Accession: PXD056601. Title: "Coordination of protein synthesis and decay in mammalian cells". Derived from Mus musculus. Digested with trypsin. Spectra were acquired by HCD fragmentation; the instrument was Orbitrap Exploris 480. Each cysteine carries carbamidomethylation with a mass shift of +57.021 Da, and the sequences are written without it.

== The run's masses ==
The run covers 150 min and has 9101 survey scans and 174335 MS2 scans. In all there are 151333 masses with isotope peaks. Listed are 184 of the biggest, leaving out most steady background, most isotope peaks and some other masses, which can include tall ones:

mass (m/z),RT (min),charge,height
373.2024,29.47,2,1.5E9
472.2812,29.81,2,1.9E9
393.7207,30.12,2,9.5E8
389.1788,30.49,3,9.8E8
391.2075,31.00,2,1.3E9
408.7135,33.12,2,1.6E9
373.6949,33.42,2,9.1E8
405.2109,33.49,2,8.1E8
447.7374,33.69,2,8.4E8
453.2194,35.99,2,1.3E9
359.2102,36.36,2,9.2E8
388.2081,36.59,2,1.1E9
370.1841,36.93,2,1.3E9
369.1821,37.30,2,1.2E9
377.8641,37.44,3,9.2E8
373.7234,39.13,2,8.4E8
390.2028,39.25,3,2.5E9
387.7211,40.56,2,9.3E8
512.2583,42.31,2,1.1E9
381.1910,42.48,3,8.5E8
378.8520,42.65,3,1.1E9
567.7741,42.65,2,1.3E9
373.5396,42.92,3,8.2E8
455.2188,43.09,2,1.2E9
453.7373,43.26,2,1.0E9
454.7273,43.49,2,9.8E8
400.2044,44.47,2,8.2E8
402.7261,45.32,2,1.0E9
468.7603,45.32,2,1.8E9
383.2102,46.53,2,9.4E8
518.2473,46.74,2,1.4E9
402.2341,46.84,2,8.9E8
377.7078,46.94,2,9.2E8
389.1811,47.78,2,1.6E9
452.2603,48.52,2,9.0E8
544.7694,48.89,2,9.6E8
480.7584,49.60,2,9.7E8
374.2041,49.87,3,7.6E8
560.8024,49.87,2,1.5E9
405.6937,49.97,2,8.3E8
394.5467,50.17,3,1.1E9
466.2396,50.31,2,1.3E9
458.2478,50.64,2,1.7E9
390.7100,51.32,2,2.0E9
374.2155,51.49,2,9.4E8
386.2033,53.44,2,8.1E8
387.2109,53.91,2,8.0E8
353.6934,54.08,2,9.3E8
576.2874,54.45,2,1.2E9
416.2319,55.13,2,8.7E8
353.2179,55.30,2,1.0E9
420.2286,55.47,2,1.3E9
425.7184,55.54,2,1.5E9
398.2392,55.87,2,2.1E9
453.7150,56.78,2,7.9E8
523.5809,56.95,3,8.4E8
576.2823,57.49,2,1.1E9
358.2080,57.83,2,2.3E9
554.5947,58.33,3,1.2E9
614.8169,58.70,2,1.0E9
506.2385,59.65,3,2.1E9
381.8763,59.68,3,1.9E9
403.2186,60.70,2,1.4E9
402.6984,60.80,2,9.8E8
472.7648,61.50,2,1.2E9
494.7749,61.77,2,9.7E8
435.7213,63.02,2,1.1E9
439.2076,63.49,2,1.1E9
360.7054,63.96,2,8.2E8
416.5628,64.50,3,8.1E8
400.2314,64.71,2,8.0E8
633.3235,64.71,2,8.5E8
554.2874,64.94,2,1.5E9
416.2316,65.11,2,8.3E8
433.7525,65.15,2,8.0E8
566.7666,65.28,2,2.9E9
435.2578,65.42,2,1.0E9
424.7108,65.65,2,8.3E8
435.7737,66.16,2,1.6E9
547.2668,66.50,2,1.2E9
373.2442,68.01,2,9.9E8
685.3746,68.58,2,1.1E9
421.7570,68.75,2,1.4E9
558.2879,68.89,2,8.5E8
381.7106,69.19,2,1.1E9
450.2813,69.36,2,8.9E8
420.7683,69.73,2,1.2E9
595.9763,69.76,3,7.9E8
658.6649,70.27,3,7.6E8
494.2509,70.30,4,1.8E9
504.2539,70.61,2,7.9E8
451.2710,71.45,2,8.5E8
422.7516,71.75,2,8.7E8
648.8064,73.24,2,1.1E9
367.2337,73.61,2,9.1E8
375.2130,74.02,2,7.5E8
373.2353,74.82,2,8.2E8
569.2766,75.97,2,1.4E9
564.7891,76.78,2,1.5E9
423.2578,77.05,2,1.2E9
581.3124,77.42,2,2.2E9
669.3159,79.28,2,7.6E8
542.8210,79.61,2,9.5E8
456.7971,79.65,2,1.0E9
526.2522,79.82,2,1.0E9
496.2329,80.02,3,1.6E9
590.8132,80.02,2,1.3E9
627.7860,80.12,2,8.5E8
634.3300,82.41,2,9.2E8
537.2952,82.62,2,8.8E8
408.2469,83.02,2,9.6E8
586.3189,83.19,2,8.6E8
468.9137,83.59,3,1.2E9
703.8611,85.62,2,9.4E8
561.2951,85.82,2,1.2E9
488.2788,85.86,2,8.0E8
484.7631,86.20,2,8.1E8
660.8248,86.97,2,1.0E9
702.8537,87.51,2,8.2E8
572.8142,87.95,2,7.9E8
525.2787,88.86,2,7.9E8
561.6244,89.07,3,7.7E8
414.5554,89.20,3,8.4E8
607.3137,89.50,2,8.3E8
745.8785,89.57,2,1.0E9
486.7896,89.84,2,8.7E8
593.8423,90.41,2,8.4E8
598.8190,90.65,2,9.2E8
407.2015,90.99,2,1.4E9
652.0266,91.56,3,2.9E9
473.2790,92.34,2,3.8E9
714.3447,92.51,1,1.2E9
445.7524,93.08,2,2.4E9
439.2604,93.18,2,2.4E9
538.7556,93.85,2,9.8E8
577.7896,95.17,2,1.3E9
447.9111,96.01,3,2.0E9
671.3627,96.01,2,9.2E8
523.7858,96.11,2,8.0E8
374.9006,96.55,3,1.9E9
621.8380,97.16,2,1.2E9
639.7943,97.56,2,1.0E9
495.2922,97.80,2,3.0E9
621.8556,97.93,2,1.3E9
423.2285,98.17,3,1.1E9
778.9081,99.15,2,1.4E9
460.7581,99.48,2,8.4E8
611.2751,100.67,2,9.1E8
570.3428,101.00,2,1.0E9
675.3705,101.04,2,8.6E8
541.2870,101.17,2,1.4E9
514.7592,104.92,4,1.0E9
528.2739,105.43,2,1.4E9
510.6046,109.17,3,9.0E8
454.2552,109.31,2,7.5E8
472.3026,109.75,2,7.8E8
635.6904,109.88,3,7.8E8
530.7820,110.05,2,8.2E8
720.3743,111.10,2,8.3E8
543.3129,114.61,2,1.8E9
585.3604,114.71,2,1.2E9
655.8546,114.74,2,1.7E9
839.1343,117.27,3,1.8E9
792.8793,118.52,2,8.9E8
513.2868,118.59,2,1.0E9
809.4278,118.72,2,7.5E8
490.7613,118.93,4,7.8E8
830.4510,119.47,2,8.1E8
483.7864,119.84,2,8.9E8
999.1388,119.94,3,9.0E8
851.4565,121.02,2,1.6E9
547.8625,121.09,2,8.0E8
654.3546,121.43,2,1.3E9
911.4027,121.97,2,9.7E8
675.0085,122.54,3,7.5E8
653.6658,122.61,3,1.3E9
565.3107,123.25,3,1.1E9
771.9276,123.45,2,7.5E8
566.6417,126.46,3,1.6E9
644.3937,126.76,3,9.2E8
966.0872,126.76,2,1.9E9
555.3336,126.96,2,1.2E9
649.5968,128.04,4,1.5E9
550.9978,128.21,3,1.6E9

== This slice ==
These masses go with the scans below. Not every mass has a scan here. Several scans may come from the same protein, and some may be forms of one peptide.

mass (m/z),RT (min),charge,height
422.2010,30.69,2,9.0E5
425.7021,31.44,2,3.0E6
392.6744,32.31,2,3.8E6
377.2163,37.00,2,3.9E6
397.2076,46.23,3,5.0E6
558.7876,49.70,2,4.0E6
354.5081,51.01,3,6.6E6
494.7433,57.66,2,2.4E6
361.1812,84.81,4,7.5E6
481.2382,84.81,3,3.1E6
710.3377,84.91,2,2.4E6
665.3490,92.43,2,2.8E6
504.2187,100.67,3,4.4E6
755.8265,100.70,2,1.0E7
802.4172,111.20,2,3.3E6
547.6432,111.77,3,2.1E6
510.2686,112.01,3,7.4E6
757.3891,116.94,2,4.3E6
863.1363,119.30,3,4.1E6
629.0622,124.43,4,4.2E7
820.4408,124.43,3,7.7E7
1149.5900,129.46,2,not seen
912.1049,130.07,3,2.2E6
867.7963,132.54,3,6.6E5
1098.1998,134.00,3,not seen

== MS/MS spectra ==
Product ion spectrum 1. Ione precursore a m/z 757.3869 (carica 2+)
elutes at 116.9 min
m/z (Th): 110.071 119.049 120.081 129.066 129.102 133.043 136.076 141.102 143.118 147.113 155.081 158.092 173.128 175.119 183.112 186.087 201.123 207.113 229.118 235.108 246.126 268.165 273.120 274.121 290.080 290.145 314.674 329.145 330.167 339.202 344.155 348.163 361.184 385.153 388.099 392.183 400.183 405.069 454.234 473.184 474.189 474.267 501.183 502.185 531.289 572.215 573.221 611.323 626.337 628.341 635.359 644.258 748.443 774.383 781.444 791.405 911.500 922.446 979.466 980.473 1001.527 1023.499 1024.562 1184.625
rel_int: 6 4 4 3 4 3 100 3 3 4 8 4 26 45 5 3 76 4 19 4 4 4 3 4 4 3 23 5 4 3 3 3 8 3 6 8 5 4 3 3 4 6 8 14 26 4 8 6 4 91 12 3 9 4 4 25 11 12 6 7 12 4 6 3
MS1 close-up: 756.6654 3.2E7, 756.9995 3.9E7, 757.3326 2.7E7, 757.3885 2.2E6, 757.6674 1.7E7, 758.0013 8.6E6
Assigned peaks: 120.081 = imm. F, 129.102 = y(1)-H2O, 133.043 = imm. C(cam), 136.076 = imm. Y, 147.113 = y(1), 173.128 = a(2), 183.112 = b(2)-H2O, 201.123 = b(2), 330.167 = b(3), 635.359 = y(6), 748.443 = y(7), 911.500 = y(8), 1184.625 = y(10)
Peptide call: SLECLYLGGNFIK
Match confidence: almost certain
Protein: Leucine-rich repeat-containing protein 58 (Lrrc58, Q3UGP9)

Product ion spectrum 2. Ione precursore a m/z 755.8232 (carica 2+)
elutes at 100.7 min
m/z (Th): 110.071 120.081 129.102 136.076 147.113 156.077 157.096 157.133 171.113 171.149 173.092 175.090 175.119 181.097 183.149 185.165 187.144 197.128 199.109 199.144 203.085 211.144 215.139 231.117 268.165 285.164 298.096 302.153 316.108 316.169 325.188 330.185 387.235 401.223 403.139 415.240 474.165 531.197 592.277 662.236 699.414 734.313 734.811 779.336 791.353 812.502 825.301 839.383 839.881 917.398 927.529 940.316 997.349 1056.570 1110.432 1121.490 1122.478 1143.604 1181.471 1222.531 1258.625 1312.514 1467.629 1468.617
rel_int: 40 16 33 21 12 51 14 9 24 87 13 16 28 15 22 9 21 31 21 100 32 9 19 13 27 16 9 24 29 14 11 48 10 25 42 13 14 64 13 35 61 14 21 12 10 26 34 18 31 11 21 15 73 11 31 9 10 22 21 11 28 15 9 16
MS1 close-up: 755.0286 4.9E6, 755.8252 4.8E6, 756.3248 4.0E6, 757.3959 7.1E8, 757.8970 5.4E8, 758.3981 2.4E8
Assigned peaks: 110.071 = imm. H, 136.076 = imm. Y, 156.077 = y(1), 171.113 = int(LG), 171.149 = a(2), 175.090 = int(MA-CO), 199.144 = b(2), 203.085 = int(MA), 231.117 = int(VM), 298.096 = y(2)-H2O, 302.153 = int(VMA), 316.108 = y(2), 316.169 = int(MAL), 330.185 = b(3), 401.223 = b(4), 403.139 = y(3), 415.240 = int(VMAL), 531.197 = y(5), 662.236 = y(6), 825.301 = y(7), 997.349 = y(9), 1110.432 = y(10), 1181.471 = y(11), 1312.514 = y(12)
Peptide call: VVMALGDYMGASCH
Match confidence: almost certain
Protein: Eukaryotic initiation factor 4A-I (Eif4a1, P60843)

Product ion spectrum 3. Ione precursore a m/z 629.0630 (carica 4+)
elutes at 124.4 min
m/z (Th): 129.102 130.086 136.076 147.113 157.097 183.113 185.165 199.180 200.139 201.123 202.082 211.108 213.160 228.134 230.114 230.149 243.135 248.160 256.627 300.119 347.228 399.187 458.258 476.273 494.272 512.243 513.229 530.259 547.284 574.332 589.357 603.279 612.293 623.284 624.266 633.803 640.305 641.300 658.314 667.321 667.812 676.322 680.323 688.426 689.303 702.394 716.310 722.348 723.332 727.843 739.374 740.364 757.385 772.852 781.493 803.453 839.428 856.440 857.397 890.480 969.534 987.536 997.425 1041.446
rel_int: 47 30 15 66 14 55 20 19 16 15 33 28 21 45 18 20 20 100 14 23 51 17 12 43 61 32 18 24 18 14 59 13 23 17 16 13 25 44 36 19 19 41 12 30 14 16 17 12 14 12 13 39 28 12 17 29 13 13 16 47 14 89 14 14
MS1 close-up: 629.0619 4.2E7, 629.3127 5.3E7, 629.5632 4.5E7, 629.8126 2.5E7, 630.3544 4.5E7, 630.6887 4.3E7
Assigned peaks: none made
Peptide call: no reliable match

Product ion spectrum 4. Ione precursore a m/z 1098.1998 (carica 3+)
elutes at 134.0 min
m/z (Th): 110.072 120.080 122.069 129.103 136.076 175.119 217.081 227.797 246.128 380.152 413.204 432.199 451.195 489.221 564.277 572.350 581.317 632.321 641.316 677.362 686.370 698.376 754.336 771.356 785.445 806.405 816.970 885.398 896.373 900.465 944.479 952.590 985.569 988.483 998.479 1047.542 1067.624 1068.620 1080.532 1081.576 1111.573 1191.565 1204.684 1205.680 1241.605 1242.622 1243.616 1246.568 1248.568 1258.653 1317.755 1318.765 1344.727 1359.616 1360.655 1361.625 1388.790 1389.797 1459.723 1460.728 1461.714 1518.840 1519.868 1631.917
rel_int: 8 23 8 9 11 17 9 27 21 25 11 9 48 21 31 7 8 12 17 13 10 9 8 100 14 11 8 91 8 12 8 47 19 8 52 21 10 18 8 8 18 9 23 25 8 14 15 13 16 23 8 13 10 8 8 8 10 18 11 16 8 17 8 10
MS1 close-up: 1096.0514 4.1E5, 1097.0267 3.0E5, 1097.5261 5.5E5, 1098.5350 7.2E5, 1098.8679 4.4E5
Assigned peaks: 120.080 = imm. F, 175.119 = y(1), 217.081 = int(DT), 413.204 = int(PISD), 432.199 = y(3), 489.221 = y(4), 564.277 = b(10)-NH3++, 641.316 = int(PISDLD), 686.370 = b(6), 754.336 = y(7)-NH3, 771.356 = y(7), 785.445 = b(7), 885.398 = y(8), 900.465 = b(8), 998.479 = y(9), 1047.542 = b(9), 1111.573 = y(10), 1241.605 = y(11)-NH3, 1258.653 = y(11), 1344.727 = b(12), 1360.655 = y(24)++, 1459.723 = b(13), 1460.728 = b(13) iso1
Peptide call: DKLDTLVDFPISDLDMSEFLINPNAGPCR
Match confidence: almost certain
Protein: Ubiquitin carboxyl-terminal hydrolase 15 (Usp15, Q8R5H1)

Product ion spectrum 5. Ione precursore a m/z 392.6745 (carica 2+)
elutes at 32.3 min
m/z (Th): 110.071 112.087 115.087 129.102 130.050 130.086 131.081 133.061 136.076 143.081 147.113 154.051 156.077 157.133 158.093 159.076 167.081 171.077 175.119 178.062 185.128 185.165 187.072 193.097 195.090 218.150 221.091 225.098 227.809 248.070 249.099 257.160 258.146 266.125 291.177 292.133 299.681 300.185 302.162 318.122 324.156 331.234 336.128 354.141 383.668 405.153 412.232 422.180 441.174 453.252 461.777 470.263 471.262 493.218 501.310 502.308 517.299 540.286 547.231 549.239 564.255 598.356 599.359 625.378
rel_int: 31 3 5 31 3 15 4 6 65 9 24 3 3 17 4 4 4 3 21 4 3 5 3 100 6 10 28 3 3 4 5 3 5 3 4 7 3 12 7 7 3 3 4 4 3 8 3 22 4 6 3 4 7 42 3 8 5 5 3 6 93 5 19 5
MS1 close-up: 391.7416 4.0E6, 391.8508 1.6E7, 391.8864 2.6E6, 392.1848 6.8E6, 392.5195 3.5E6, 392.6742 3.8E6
Assigned peaks: 112.087 = imm. R-NH3, 115.087 = int(AA-CO), 131.081 = int(AS-CO), 136.076 = imm. Y, 143.081 = int(AA), 158.093 = y(1)-NH3, 159.076 = int(AS), 175.119 = y(1), 193.097 = a(2), 221.091 = b(2), 248.070 = int(SC), 318.122 = y(2)-NH3, 383.668 = parent-H2O++, 405.153 = y(3)-NH3, 422.180 = y(3), 493.218 = y(4), 547.231 = y(5)-NH3, 564.255 = y(5)
Peptide call: GYAASCR
Match confidence: almost certain
Protein: Transcription factor MafG (Mafg, O54790) (or a close relative)
Another precursor seems to contribute: SEHSSEGELAK [z=3] - 147.113 = y(1), 218.150 = y(2), 331.234 = y(3), 354.141 = b(3), 441.174 = b(4), 517.299 = y(5)

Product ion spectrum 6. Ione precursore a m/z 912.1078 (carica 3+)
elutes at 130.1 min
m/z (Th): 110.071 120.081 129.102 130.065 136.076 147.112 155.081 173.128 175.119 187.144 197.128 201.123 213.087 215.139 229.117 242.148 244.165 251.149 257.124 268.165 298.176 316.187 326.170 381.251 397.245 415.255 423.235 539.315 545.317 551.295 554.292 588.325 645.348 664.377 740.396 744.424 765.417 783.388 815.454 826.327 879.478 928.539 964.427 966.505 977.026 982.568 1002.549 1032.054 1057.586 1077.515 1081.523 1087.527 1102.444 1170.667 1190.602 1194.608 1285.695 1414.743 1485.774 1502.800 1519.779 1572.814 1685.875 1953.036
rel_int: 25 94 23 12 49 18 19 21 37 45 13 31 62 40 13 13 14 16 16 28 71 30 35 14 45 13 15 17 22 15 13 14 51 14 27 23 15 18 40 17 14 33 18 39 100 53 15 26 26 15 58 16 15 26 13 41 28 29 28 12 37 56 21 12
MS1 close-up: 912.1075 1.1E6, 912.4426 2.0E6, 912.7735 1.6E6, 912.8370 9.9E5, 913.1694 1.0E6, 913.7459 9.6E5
Assigned peaks: 120.081 = imm. F, 136.076 = imm. Y, 175.119 = y(1), 257.124 = b(2), 326.170 = int(IPD), 423.235 = y(3), 551.295 = y(4), 645.348 = y(11)-H2O++, 664.377 = y(5), 765.417 = y(6), 826.327 = b(7), 879.478 = y(7), 966.505 = y(8), 1081.523 = y(9), 1102.444 = b(9), 1194.608 = y(10), 1519.779 = y(13)
Peptide call: QQYEGYGFEIPDILDSNTLQTFR
Match confidence: almost certain
Protein: Translation machinery-associated protein 16 (Tma16, Q9CR02)
Another precursor seems to contribute: TLTVLGAQPGLLSAEDLELAVGHLYR [z=3] - 215.139 = b(2), 316.187 = b(3), 415.255 = b(4), 588.325 = y(4), 815.454 = y(7), 928.539 = y(8), 1170.667 = y(10), 1285.695 = y(11), 1485.774 = y(13), 1685.875 = y(15), 1953.036 = y(18)

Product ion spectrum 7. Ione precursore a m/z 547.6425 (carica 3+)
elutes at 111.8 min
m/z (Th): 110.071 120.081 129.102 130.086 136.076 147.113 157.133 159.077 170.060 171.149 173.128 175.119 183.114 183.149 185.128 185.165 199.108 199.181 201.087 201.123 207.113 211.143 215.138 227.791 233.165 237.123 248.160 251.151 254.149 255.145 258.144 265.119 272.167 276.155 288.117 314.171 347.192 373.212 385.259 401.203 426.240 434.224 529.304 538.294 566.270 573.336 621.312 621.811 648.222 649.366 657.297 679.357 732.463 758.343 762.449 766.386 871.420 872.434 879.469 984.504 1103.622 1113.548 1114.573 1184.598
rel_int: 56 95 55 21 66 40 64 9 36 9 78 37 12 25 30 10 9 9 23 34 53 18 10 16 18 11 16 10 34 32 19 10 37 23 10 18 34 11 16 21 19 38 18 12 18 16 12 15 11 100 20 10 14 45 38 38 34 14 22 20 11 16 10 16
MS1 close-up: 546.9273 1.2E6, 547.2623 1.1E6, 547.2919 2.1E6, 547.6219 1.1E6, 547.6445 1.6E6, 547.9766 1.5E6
Assigned peaks: 110.071 = imm. H, 136.076 = imm. Y, 173.128 = a(2), 175.119 = y(1), 183.114 = b(2)-H2O, 201.123 = b(2), 255.145 = y(2)-NH3, 373.212 = y(6)-NH3++, 385.259 = y(3), 538.294 = b(5), 649.366 = y(5), 762.449 = y(6), 766.386 = b(7), 879.469 = b(8), 1103.622 = y(9)
Peptide call: SLSLHNNLLTYLPR
Match confidence: almost certain
Protein: Leucine-rich repeat-containing protein 58 (Lrrc58, Q3UGP9)

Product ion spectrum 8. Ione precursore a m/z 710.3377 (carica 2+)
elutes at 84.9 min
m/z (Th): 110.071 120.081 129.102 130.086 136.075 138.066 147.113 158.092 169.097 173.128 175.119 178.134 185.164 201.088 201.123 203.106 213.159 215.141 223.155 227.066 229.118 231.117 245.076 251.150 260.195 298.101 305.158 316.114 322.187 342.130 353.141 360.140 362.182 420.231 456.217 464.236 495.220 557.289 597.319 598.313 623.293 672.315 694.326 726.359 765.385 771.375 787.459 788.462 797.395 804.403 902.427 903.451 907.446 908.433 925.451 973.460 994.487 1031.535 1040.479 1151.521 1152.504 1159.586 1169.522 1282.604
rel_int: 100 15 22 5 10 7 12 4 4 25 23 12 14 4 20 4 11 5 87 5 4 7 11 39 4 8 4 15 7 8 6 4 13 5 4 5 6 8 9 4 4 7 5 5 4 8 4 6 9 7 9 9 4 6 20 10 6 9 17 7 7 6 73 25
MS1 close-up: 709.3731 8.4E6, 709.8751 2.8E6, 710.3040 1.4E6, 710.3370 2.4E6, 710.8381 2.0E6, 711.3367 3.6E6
Assigned peaks: 110.071 = imm. H, 120.081 = imm. F, 158.092 = y(1)-NH3, 175.119 = y(1), 201.088 = int(AE), 223.155 = a(2), 227.066 = int(ED-H2O), 245.076 = int(ED), 251.150 = b(2), 305.158 = y(2)-NH3, 322.187 = y(2), 362.182 = b(3)-H2O, 495.220 = b(4), 597.319 = y(4), 726.359 = y(5), 797.395 = y(6), 907.446 = y(7)-H2O, 908.433 = y(7)-NH3, 925.451 = y(7), 1040.479 = y(8), 1151.521 = y(9)-H2O, 1152.504 = y(9)-NH3, 1169.522 = y(9), 1282.604 = y(10)
Peptide call: HIEDQAEQFFR
Match confidence: almost certain
Protein: GPI-anchor transamidase (Pigk, Q9CXY9)

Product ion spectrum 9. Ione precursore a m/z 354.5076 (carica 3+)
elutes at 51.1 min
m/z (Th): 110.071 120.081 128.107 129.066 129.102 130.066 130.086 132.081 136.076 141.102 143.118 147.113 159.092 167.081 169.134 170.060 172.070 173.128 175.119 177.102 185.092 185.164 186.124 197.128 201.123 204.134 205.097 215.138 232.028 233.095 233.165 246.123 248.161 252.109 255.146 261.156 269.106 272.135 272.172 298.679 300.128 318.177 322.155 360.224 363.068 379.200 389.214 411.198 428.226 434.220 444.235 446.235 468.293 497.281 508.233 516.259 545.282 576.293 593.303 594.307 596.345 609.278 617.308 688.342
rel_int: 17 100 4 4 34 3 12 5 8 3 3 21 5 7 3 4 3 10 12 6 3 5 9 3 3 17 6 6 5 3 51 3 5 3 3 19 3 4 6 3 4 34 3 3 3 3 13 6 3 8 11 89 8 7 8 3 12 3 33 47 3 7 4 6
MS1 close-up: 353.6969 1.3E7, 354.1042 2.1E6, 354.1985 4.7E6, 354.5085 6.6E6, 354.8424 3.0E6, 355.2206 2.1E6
Assigned peaks: 110.071 = imm. H, 129.102 = y(1)-H2O, 130.086 = y(1)-NH3, 147.113 = y(1), 215.138 = a(2), 248.161 = y(2), 379.200 = y(3), 516.259 = y(4), 617.308 = y(5), 688.342 = y(6)
Peptide call: LEMATHMTK
Match confidence: highly likely
Protein: Switch-associated protein 70 (Swap70, Q6A028)
Another precursor seems to contribute: LFGAGGGK [z=2] - 204.134 = y(2), 261.156 = y(3), 318.177 = y(4), 389.214 = y(5), 446.235 = y(6), 593.303 = y(7)

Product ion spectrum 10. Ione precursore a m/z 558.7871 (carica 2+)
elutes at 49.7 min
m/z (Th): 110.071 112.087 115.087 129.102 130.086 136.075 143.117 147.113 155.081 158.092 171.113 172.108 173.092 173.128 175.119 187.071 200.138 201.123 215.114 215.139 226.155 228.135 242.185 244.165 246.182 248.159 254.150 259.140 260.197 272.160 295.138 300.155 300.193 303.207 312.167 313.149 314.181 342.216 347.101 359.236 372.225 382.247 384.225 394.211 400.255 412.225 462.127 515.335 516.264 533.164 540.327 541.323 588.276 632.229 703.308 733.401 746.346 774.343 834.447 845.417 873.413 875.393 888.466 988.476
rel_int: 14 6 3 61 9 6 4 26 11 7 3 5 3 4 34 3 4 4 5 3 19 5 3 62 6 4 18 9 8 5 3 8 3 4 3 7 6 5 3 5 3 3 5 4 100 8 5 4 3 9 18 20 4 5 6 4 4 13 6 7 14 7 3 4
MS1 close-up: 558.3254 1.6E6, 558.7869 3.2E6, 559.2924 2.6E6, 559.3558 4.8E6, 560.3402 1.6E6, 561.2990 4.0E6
Assigned peaks: 129.102 = y(1)-H2O, 130.086 = y(1)-NH3, 147.113 = y(1), 226.155 = y(2)-H2O, 242.185 = b(2), 244.165 = y(2), 347.101 = int(CAD), 462.127 = int(CADD), 588.276 = b(5), 703.308 = b(6), 746.346 = a(7), 774.343 = b(7), 845.417 = a(8), 873.413 = b(8), 875.393 = y(8), 988.476 = y(9)
Peptide call: KLCADDAVPK
Match confidence: almost certain
Protein: Translation machinery-associated protein 16 (Tma16, Q9CR02)

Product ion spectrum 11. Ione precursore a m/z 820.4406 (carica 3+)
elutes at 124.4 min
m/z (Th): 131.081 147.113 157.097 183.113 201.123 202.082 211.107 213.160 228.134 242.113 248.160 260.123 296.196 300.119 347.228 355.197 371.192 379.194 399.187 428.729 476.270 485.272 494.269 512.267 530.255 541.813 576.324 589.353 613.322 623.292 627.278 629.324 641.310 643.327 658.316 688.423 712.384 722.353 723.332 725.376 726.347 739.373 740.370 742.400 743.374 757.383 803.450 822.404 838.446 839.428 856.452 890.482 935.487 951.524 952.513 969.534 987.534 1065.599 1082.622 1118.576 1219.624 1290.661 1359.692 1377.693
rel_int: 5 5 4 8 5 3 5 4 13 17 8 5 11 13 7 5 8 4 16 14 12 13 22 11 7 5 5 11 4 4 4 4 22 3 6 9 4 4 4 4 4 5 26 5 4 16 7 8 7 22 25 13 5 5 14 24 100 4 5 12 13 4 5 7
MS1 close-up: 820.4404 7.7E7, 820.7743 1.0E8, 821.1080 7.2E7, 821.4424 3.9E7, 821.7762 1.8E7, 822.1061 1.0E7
Assigned peaks: 147.113 = y(1), 183.113 = int(LS-H2O), 201.123 = int(LS), 202.082 = int(NS), 211.107 = b(2)-NH3, 213.160 = int(VL), 228.134 = b(2), 242.113 = int(SAT-H2O), 248.160 = y(2), 260.123 = int(SAT), 300.119 = int(PSD), 347.228 = y(3), 399.187 = int(PSDV), 476.270 = y(4), 494.269 = y(9)++, 512.267 = int(PSDVL), 530.255 = b(5), 589.353 = y(5), 641.310 = int(PSDVLE), 658.316 = b(6), 688.423 = y(6), 739.373 = b(7)-H2O, 757.383 = b(7), 803.450 = y(7), 838.446 = b(8)-H2O, 839.428 = b(8)-NH3, 856.452 = b(8), 890.482 = y(8), 951.524 = b(9)-H2O, 952.513 = b(9)-NH3, 969.534 = b(9), 987.534 = y(9), 1065.599 = b(10)-NH3, 1082.622 = b(10), 1118.576 = y(10), 1219.624 = y(11), 1290.661 = y(12), 1359.692 = y(13)-H2O, 1377.693 = y(13)
Peptide call: LNSNTQVVLLSATMPSDVLEVTK
Match confidence: almost certain
Protein: Eukaryotic initiation factor 4A-I (Eif4a1, P60843)

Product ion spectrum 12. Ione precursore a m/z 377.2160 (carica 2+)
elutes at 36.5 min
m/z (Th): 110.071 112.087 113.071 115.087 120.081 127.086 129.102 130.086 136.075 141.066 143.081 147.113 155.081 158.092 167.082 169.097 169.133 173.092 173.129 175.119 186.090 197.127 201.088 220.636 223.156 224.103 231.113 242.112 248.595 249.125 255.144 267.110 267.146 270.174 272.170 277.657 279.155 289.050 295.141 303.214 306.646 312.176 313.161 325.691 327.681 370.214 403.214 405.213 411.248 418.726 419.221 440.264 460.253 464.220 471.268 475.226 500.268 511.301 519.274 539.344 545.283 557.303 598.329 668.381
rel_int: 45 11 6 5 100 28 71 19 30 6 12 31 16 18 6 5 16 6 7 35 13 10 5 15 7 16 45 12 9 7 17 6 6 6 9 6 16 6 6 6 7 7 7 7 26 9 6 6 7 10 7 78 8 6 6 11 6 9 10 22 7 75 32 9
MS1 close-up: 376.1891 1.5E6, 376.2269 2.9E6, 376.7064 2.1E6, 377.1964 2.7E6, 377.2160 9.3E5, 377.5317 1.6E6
Assigned peaks: 112.087 = imm. R-NH3, 158.092 = y(1)-NH3, 169.133 = a(2), 175.119 = y(1), 197.127 = b(2), 255.144 = y(2)-NH3, 272.170 = y(2), 279.155 = y(5)++, 327.681 = y(6)++, 460.253 = y(4), 557.303 = y(5)
Peptide call: VPPSTPR
Match confidence: highly likely
Protein: GPI-anchor transamidase (Pigk, Q9CXY9)

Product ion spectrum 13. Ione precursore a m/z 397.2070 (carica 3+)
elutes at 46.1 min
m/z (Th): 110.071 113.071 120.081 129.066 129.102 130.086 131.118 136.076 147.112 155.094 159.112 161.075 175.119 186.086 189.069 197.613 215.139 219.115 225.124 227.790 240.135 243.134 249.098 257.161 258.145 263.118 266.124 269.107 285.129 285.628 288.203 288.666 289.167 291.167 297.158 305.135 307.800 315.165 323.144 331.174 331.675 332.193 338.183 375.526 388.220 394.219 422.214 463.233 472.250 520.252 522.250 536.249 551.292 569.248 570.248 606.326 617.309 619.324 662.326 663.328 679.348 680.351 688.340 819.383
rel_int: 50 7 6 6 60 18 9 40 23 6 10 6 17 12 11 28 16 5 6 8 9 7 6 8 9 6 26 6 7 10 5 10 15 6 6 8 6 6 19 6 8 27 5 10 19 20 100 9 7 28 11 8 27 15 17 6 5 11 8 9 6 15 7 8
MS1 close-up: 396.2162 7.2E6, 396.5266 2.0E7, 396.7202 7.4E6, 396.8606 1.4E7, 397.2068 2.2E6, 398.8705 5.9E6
Against scan 9, this peptide measures about 128.10 Da heavier. Shared peaks include that scan's y(1), y(5) and y(6).
Assigned peaks: 110.071 = imm. H, 129.102 = y(1)-H2O, 130.086 = y(1)-NH3, 147.112 = y(1), 522.250 = b(9)++, 617.309 = y(5), 688.340 = y(6), 819.383 = y(7)
Peptide call: KLEMATHMTK
Match confidence: highly likely
Protein: Switch-associated protein 70 (Swap70, Q6A028)

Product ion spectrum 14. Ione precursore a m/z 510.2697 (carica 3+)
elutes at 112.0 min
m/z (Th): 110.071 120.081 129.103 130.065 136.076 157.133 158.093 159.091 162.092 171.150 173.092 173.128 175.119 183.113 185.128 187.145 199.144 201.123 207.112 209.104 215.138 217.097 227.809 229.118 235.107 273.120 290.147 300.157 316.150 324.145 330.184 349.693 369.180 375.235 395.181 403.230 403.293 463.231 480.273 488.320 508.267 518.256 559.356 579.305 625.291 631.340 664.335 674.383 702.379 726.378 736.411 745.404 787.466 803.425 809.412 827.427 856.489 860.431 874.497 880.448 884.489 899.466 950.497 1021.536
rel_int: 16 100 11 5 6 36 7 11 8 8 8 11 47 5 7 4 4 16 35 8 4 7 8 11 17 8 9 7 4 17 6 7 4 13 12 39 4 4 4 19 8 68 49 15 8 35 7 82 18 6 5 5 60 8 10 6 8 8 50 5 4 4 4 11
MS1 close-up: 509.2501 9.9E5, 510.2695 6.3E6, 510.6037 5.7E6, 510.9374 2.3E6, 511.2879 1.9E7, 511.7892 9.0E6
Assigned peaks: 110.071 = imm. H, 120.081 = imm. F, 157.133 = a(2), 158.093 = y(1)-NH3, 159.091 = imm. W, 173.092 = int(TA), 175.119 = y(1), 185.128 = b(2), 201.123 = int(LD-CO), 209.104 = int(HA), 229.118 = int(LD), 273.120 = y(2)-NH3, 290.147 = y(2), 300.157 = int(ALD), 324.145 = int(WH), 395.181 = int(WHA), 403.230 = y(3), 480.273 = a(4), 508.267 = b(4), 518.256 = y(4), 579.305 = b(5), 631.340 = y(5), 664.335 = y(11)-NH3++, 702.379 = y(6), 726.378 = b(6), 803.425 = y(7), 809.412 = b(7)-H2O, 827.427 = b(7), 880.448 = b(8)-H2O, 950.497 = y(8), 1021.536 = y(9)
Peptide call: AIWHAFTALDLDR
Match confidence: almost certain
Protein: Switch-associated protein 70 (Swap70, Q6A028)

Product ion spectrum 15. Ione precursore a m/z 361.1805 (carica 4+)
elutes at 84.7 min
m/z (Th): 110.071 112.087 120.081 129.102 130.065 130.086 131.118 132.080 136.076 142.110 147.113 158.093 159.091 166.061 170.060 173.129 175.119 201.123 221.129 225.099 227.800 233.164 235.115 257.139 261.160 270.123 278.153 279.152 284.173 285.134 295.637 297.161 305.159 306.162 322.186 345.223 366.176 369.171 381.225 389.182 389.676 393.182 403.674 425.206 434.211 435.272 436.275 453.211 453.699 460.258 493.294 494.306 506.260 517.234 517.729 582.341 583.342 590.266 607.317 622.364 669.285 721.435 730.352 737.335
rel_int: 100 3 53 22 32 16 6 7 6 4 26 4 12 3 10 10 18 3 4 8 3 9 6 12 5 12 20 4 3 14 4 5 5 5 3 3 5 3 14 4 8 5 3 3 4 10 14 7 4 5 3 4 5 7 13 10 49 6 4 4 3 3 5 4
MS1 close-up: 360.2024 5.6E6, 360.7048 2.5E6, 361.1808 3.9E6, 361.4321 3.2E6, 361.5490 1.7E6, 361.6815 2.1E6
Assigned peaks: 110.071 = imm. H, 120.081 = imm. F, 129.102 = y(1)-H2O, 130.086 = y(1)-NH3, 147.113 = y(1), 159.091 = imm. W, 278.153 = y(2), 366.176 = int(HLD), 393.182 = y(3), 425.206 = y(7)-H2O++, 434.211 = y(7)++, 453.211 = int(SHLD), 506.260 = y(4), 730.352 = y(6)
Peptide call: LQWFHSHLDMK
Match confidence: almost certain
Protein: Translation machinery-associated protein 16 (Tma16, Q9CR02)
Another precursor seems to contribute: LFTVQIPHK [z=3] - 261.160 = b(2), 284.173 = y(2), 381.225 = y(3), 494.306 = y(4), 622.364 = y(5), 721.435 = y(6)

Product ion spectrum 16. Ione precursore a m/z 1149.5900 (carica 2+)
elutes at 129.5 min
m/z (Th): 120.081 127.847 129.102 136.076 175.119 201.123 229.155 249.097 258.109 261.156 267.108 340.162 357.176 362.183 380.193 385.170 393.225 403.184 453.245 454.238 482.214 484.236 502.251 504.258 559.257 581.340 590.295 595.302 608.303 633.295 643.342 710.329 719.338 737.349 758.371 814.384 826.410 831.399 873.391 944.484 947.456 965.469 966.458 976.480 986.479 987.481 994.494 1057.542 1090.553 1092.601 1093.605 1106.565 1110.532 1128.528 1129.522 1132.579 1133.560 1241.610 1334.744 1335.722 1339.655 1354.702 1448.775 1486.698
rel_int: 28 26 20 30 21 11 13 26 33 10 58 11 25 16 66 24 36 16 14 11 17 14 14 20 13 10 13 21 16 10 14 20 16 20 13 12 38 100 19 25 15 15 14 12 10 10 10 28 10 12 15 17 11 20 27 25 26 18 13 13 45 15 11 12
Assigned peaks: 129.102 = y(1)-H2O, 136.076 = imm. Y, 249.097 = b(2)-H2O, 261.156 = y(2), 267.108 = b(2), 362.183 = b(3)-H2O, 380.193 = b(3), 385.170 = int(PTEG), 504.258 = y(4), 590.295 = b(5)-H2O, 608.303 = b(5), 633.295 = y(5), 719.338 = b(6)-H2O, 737.349 = b(6), 814.384 = y(7)-NH3, 831.399 = y(7), 944.484 = y(8), 947.456 = b(8)-H2O, 965.469 = b(8), 1128.528 = b(9), 1129.522 = b(9) iso1, 1241.610 = b(10), 1354.702 = b(11)
Peptide call: EHLIDELDYILLPTEGWNK
Match confidence: almost certain
Protein: Ubiquitin carboxyl-terminal hydrolase 15 (Usp15, Q8R5H1)

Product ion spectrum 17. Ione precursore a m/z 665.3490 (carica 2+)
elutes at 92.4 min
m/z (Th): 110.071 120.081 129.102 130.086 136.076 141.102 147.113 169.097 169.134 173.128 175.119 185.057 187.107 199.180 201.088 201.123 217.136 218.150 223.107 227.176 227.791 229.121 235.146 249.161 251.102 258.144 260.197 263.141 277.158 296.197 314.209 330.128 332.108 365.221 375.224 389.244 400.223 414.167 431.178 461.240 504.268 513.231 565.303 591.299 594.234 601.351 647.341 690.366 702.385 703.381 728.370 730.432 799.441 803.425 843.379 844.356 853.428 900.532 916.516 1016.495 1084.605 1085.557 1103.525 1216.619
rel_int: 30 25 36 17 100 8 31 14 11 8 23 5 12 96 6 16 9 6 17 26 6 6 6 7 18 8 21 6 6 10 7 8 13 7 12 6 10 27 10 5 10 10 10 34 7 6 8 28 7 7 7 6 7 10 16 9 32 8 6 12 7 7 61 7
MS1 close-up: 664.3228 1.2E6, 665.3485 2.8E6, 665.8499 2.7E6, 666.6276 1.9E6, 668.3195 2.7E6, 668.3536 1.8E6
Assigned peaks: 129.102 = y(1)-H2O, 130.086 = y(1)-NH3, 136.076 = imm. Y, 147.113 = y(1), 169.097 = int(VS-H2O), 173.128 = int(IS-CO), 187.107 = int(VS), 199.180 = a(2), 201.123 = int(IS), 223.107 = int(SY-CO), 227.176 = b(2), 235.146 = int(YV-CO), 251.102 = int(SY), 260.197 = y(2), 263.141 = int(YV), 296.197 = b(3)-H2O, 314.209 = b(3), 332.108 = int(SED), 375.224 = y(3), 414.167 = int(SYY), 431.178 = int(VSED), 504.268 = y(4), 591.299 = y(5), 690.366 = y(6), 853.428 = y(7), 1016.495 = y(8), 1103.525 = y(9), 1216.619 = y(10)
Peptide call: IISYYVSEDLK
Match confidence: almost certain
Protein: Switch-associated protein 70 (Swap70, Q6A028)

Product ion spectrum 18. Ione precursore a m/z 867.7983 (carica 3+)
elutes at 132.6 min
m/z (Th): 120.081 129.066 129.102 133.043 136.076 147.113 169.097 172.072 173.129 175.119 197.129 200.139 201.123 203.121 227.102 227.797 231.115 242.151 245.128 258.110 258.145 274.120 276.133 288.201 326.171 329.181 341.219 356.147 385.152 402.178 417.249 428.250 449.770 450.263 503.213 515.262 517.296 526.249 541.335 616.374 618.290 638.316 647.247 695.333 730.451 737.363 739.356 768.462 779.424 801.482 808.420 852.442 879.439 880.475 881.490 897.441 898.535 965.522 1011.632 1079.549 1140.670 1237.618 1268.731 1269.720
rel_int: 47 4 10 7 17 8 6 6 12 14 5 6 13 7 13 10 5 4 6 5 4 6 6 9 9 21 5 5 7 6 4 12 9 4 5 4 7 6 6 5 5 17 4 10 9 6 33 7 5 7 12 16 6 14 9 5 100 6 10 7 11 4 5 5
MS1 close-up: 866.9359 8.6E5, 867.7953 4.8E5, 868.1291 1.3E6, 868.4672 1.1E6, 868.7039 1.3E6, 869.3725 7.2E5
Assigned peaks: 120.081 = imm. F, 133.043 = imm. C(cam), 169.097 = int(PA), 172.072 = int(GN), 173.129 = a(2), 175.119 = y(1), 201.123 = b(2), 242.151 = int(LQ), 258.110 = int(QE), 258.145 = int(LSG), 276.133 = int(FQ), 288.201 = y(2), 329.181 = b(3), 341.219 = int(LQV), 417.249 = y(3), 428.250 = b(4), 449.770 = y(8)++, 541.335 = b(5), 730.451 = y(6), 768.462 = b(7), 801.482 = y(7), 898.535 = y(8), 1011.632 = y(9), 1140.670 = y(10), 1268.731 = y(11)
Peptide call: SLQVLNLSGNCFQELPASLLELR
Match confidence: almost certain
Protein: Leucine-rich repeat-containing protein 58 (Lrrc58, Q3UGP9)

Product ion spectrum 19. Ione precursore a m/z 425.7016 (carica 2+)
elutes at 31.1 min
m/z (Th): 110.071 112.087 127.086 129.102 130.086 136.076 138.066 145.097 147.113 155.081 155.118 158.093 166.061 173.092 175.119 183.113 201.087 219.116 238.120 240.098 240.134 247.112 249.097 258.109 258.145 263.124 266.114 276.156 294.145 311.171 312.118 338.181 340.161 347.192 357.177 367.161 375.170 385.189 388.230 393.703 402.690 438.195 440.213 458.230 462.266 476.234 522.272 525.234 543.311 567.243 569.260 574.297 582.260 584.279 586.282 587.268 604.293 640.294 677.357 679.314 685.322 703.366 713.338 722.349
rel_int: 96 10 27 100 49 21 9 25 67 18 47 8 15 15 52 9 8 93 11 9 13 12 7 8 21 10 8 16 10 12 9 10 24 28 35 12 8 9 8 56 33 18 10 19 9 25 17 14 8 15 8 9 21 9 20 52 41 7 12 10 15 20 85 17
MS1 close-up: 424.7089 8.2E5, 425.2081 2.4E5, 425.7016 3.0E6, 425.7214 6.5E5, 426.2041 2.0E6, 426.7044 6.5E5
Assigned peaks: 129.102 = y(1)-H2O, 130.086 = y(1)-NH3, 147.113 = y(1), 183.113 = b(2)-CH4SO, 219.116 = a(2), 247.112 = b(2), 258.145 = y(2)-H2O, 276.156 = y(2), 311.171 = b(3)-CH4SO, 347.192 = y(3), 357.177 = int(VQE), 375.170 = b(3), 393.703 = parent-CH4SO++, 440.213 = b(4)-CH4SO, 458.230 = y(4)-H2O, 476.234 = y(4), 586.282 = y(5)-H2O, 587.268 = y(5)-NH3, 604.293 = y(5), 640.294 = b(6)-CH4SO, 703.366 = y(6)
Peptide call: M[+15.9949]VQEAEK
Match confidence: highly likely
Protein: Heat shock cognate 71 kDa protein (Hspa8, P63017)

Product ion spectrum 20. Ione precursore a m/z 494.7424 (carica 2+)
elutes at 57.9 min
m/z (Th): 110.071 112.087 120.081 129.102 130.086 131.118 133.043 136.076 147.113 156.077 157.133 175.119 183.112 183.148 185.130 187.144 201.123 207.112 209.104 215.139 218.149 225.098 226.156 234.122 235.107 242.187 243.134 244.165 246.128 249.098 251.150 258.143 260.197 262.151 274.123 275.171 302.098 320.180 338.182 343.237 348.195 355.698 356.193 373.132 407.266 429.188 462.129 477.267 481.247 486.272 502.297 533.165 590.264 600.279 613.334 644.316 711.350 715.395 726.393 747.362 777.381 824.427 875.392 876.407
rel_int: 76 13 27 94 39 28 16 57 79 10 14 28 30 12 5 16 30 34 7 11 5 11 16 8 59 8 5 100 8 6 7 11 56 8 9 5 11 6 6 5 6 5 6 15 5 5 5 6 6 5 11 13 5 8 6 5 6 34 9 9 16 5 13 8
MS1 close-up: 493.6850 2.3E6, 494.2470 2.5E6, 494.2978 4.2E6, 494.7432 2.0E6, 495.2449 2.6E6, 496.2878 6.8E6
Compared with scan 10, the neutral mass is about 128.09 Da lighter. Shared peaks include scan 10's y(1), y(2) and y(8).
Assigned peaks: 129.102 = y(1)-H2O, 130.086 = y(1)-NH3, 133.043 = imm. C(cam), 147.113 = y(1), 226.156 = y(2)-H2O, 244.165 = y(2), 246.128 = a(2), 274.123 = b(2), 302.098 = int(ADD), 343.237 = y(3), 373.132 = int(ADDA), 429.188 = y(8)-H2O++, 462.129 = int(CADD), 644.316 = y(6), 875.392 = y(8)
Peptide call: LCADDAVPK
Match confidence: almost certain
Protein: Translation machinery-associated protein 16 (Tma16, Q9CR02)

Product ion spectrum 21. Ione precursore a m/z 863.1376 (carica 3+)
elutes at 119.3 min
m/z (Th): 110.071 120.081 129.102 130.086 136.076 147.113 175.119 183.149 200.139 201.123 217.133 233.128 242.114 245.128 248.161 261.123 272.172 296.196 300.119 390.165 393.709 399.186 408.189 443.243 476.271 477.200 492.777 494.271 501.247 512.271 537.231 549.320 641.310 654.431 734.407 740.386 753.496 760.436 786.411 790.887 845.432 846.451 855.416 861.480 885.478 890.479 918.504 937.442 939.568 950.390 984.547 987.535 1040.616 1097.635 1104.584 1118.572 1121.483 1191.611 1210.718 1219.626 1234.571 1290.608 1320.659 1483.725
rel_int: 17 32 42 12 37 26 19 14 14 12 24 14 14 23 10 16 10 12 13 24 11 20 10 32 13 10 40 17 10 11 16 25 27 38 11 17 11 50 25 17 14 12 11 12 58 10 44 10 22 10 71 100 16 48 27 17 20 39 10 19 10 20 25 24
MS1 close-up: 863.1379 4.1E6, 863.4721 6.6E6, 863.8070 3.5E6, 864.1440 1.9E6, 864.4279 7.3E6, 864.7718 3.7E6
Compared with scan 11, this peptide measures about 128.09 Da heavier. Shared peaks include that scan's y(1), y(2), y(4), y(8), y(9), y(9)++, y(10) and y(11). Moved by the same mass: scan 11's b(6) to 786.411 (b(7) here), b(7) to 885.478 (b(8) here), b(8) to 984.547 (b(9) here), b(9) to 1097.635 (b(10) here), b(10) to 1210.718 (b(11) here).
Assigned peaks: 129.102 = y(1)-H2O, 130.086 = y(1)-NH3, 147.113 = y(1), 248.161 = y(2), 300.119 = int(PSD), 393.709 = b(7)++, 399.186 = int(PSDV), 443.243 = b(8)++, 476.271 = y(4), 492.777 = b(9)++, 494.271 = y(9)++, 512.271 = int(PSDVL), 549.320 = b(10)++, 641.310 = int(PSDVLE), 786.411 = b(7), 885.478 = b(8), 890.479 = y(8), 984.547 = b(9), 987.535 = y(9), 1097.635 = b(10), 1118.572 = y(10), 1210.718 = b(11), 1219.626 = y(11)
Peptide call: KLNSNTQVVLLSATMPSDVLEVTK
Match confidence: almost certain
Protein: Eukaryotic initiation factor 4A-I (Eif4a1, P60843)

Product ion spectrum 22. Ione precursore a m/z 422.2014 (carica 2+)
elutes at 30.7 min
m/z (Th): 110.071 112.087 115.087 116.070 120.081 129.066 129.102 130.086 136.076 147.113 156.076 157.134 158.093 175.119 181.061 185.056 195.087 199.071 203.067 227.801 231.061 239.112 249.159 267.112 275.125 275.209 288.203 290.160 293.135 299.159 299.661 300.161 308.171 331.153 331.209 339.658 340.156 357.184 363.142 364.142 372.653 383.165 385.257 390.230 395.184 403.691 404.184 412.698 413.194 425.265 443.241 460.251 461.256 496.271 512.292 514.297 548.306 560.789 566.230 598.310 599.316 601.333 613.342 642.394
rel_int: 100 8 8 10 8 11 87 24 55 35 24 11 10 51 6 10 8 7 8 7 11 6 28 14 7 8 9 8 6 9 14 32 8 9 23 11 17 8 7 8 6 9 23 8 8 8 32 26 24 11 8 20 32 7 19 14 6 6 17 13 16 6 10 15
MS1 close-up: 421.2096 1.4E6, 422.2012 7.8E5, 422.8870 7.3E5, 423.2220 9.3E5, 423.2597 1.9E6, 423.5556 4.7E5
Assigned peaks: 110.071 = imm. H, 112.087 = imm. R-NH3, 158.093 = y(1)-NH3, 175.119 = y(1), 203.067 = a(2), 231.061 = b(2), 288.203 = y(2), 413.194 = parent-H2O++, 425.265 = y(3), 512.292 = y(4), 613.342 = y(5)
Peptide call: DDTSHIR
Match confidence: almost certain
Protein: Ubiquitin carboxyl-terminal hydrolase 15 (Usp15, Q8R5H1)

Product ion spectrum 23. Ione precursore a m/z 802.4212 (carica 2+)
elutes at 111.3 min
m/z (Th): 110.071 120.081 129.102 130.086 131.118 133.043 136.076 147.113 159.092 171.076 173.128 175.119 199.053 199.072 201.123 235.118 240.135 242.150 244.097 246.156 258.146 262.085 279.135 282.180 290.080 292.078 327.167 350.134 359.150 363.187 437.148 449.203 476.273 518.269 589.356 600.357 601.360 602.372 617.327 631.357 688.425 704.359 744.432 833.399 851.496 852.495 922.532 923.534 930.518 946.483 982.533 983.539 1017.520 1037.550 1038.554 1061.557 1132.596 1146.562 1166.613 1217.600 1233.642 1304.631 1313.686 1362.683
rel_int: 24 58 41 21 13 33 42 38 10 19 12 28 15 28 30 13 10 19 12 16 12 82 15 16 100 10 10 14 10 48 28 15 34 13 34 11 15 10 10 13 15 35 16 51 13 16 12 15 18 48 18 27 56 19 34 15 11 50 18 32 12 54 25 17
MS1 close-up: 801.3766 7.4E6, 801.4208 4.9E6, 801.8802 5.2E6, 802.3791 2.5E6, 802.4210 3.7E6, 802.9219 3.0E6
Assigned peaks: 173.128 = a(2), 175.119 = y(1), 201.123 = b(2), 240.135 = int(VSA-H2O), 246.156 = y(2), 258.146 = int(VSA), 282.180 = b(3)-H2O, 617.327 = y(5), 704.359 = y(6), 833.399 = y(7), 946.483 = y(8), 1017.520 = y(9), 1146.562 = y(10), 1217.600 = y(11), 1304.631 = y(12)
Peptide call: LSVSAEALESELEAR
Match confidence: highly likely
Protein: Leucine-rich repeat-containing protein 58 (Lrrc58, Q3UGP9)

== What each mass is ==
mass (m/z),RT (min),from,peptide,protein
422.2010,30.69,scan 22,DDTSHIR,Usp15
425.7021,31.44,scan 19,M[+15.9949]VQEAEK,Hspa8
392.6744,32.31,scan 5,GYAASCR,Mafg (or a close relative)
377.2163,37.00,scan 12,VPPSTPR,Pigk
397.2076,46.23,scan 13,KLEMATHMTK,Swap70
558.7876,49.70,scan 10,KLCADDAVPK,Tma16
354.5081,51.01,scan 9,LEMATHMTK,Swap70
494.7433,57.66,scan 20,LCADDAVPK,Tma16
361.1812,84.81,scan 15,LQWFHSHLDMK,Tma16
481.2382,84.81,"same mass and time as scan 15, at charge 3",LQWFHSHLDMK,Tma16
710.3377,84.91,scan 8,HIEDQAEQFFR,Pigk
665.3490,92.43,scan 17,IISYYVSEDLK,Swap70
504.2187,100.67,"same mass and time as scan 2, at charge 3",VVMALGDYMGASCH,Eif4a1
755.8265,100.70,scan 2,VVMALGDYMGASCH,Eif4a1
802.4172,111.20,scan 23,LSVSAEALESELEAR,Lrrc58
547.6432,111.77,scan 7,SLSLHNNLLTYLPR,Lrrc58
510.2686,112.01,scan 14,AIWHAFTALDLDR,Swap70
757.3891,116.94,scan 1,SLECLYLGGNFIK,Lrrc58
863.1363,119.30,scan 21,KLNSNTQVVLLSATMPSDVLEVTK,Eif4a1
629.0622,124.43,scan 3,no label,-
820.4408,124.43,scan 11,LNSNTQVVLLSATMPSDVLEVTK,Eif4a1
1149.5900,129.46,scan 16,EHLIDELDYILLPTEGWNK,Usp15
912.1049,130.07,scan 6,QQYEGYGFEIPDILDSNTLQTFR,Tma16
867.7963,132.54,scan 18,SLQVLNLSGNCFQELPASLLELR,Lrrc58
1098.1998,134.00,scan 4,DKLDTLVDFPISDLDMSEFLINPNAGPCR,Usp15

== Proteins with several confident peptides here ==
- Scans 1, 7, 18 and 23: 4 peptides of Leucine-rich repeat-containing protein 58 (Lrrc58, Q3UGP9). These scans cover residues 16-30, 116-138, 162-174 and 211-224 of its 366 residues.
- Scans 2, 11 and 21: 3 peptides of Eukaryotic initiation factor 4A-I (Eif4a1, P60843). These scans cover residues 119-132 and 202-225 of its 406 residues.
- Scans 4, 16 and 22: 3 peptides of Ubiquitin carboxyl-terminal hydrolase 15 (Usp15, Q8R5H1). These scans cover residues 81-99, 729-735 and 846-874 of its 981 residues.
- Scans 6, 10, 15 and 20: 4 peptides of Translation machinery-associated protein 16 (Tma16, Q9CR02). These scans cover residues 55-65, 122-144 and 160-169 of its 221 residues.
- Scans 8 and 12: 2 peptides of GPI-anchor transamidase (Pigk, Q9CXY9). These scans cover residues 29-39 and 139-145 of its 395 residues.
- Scans 9, 13, 14 and 17: 4 peptides of Switch-associated protein 70 (Swap70, Q6A028). These scans cover residues 11-23, 238-248 and 523-532 of its 585 residues.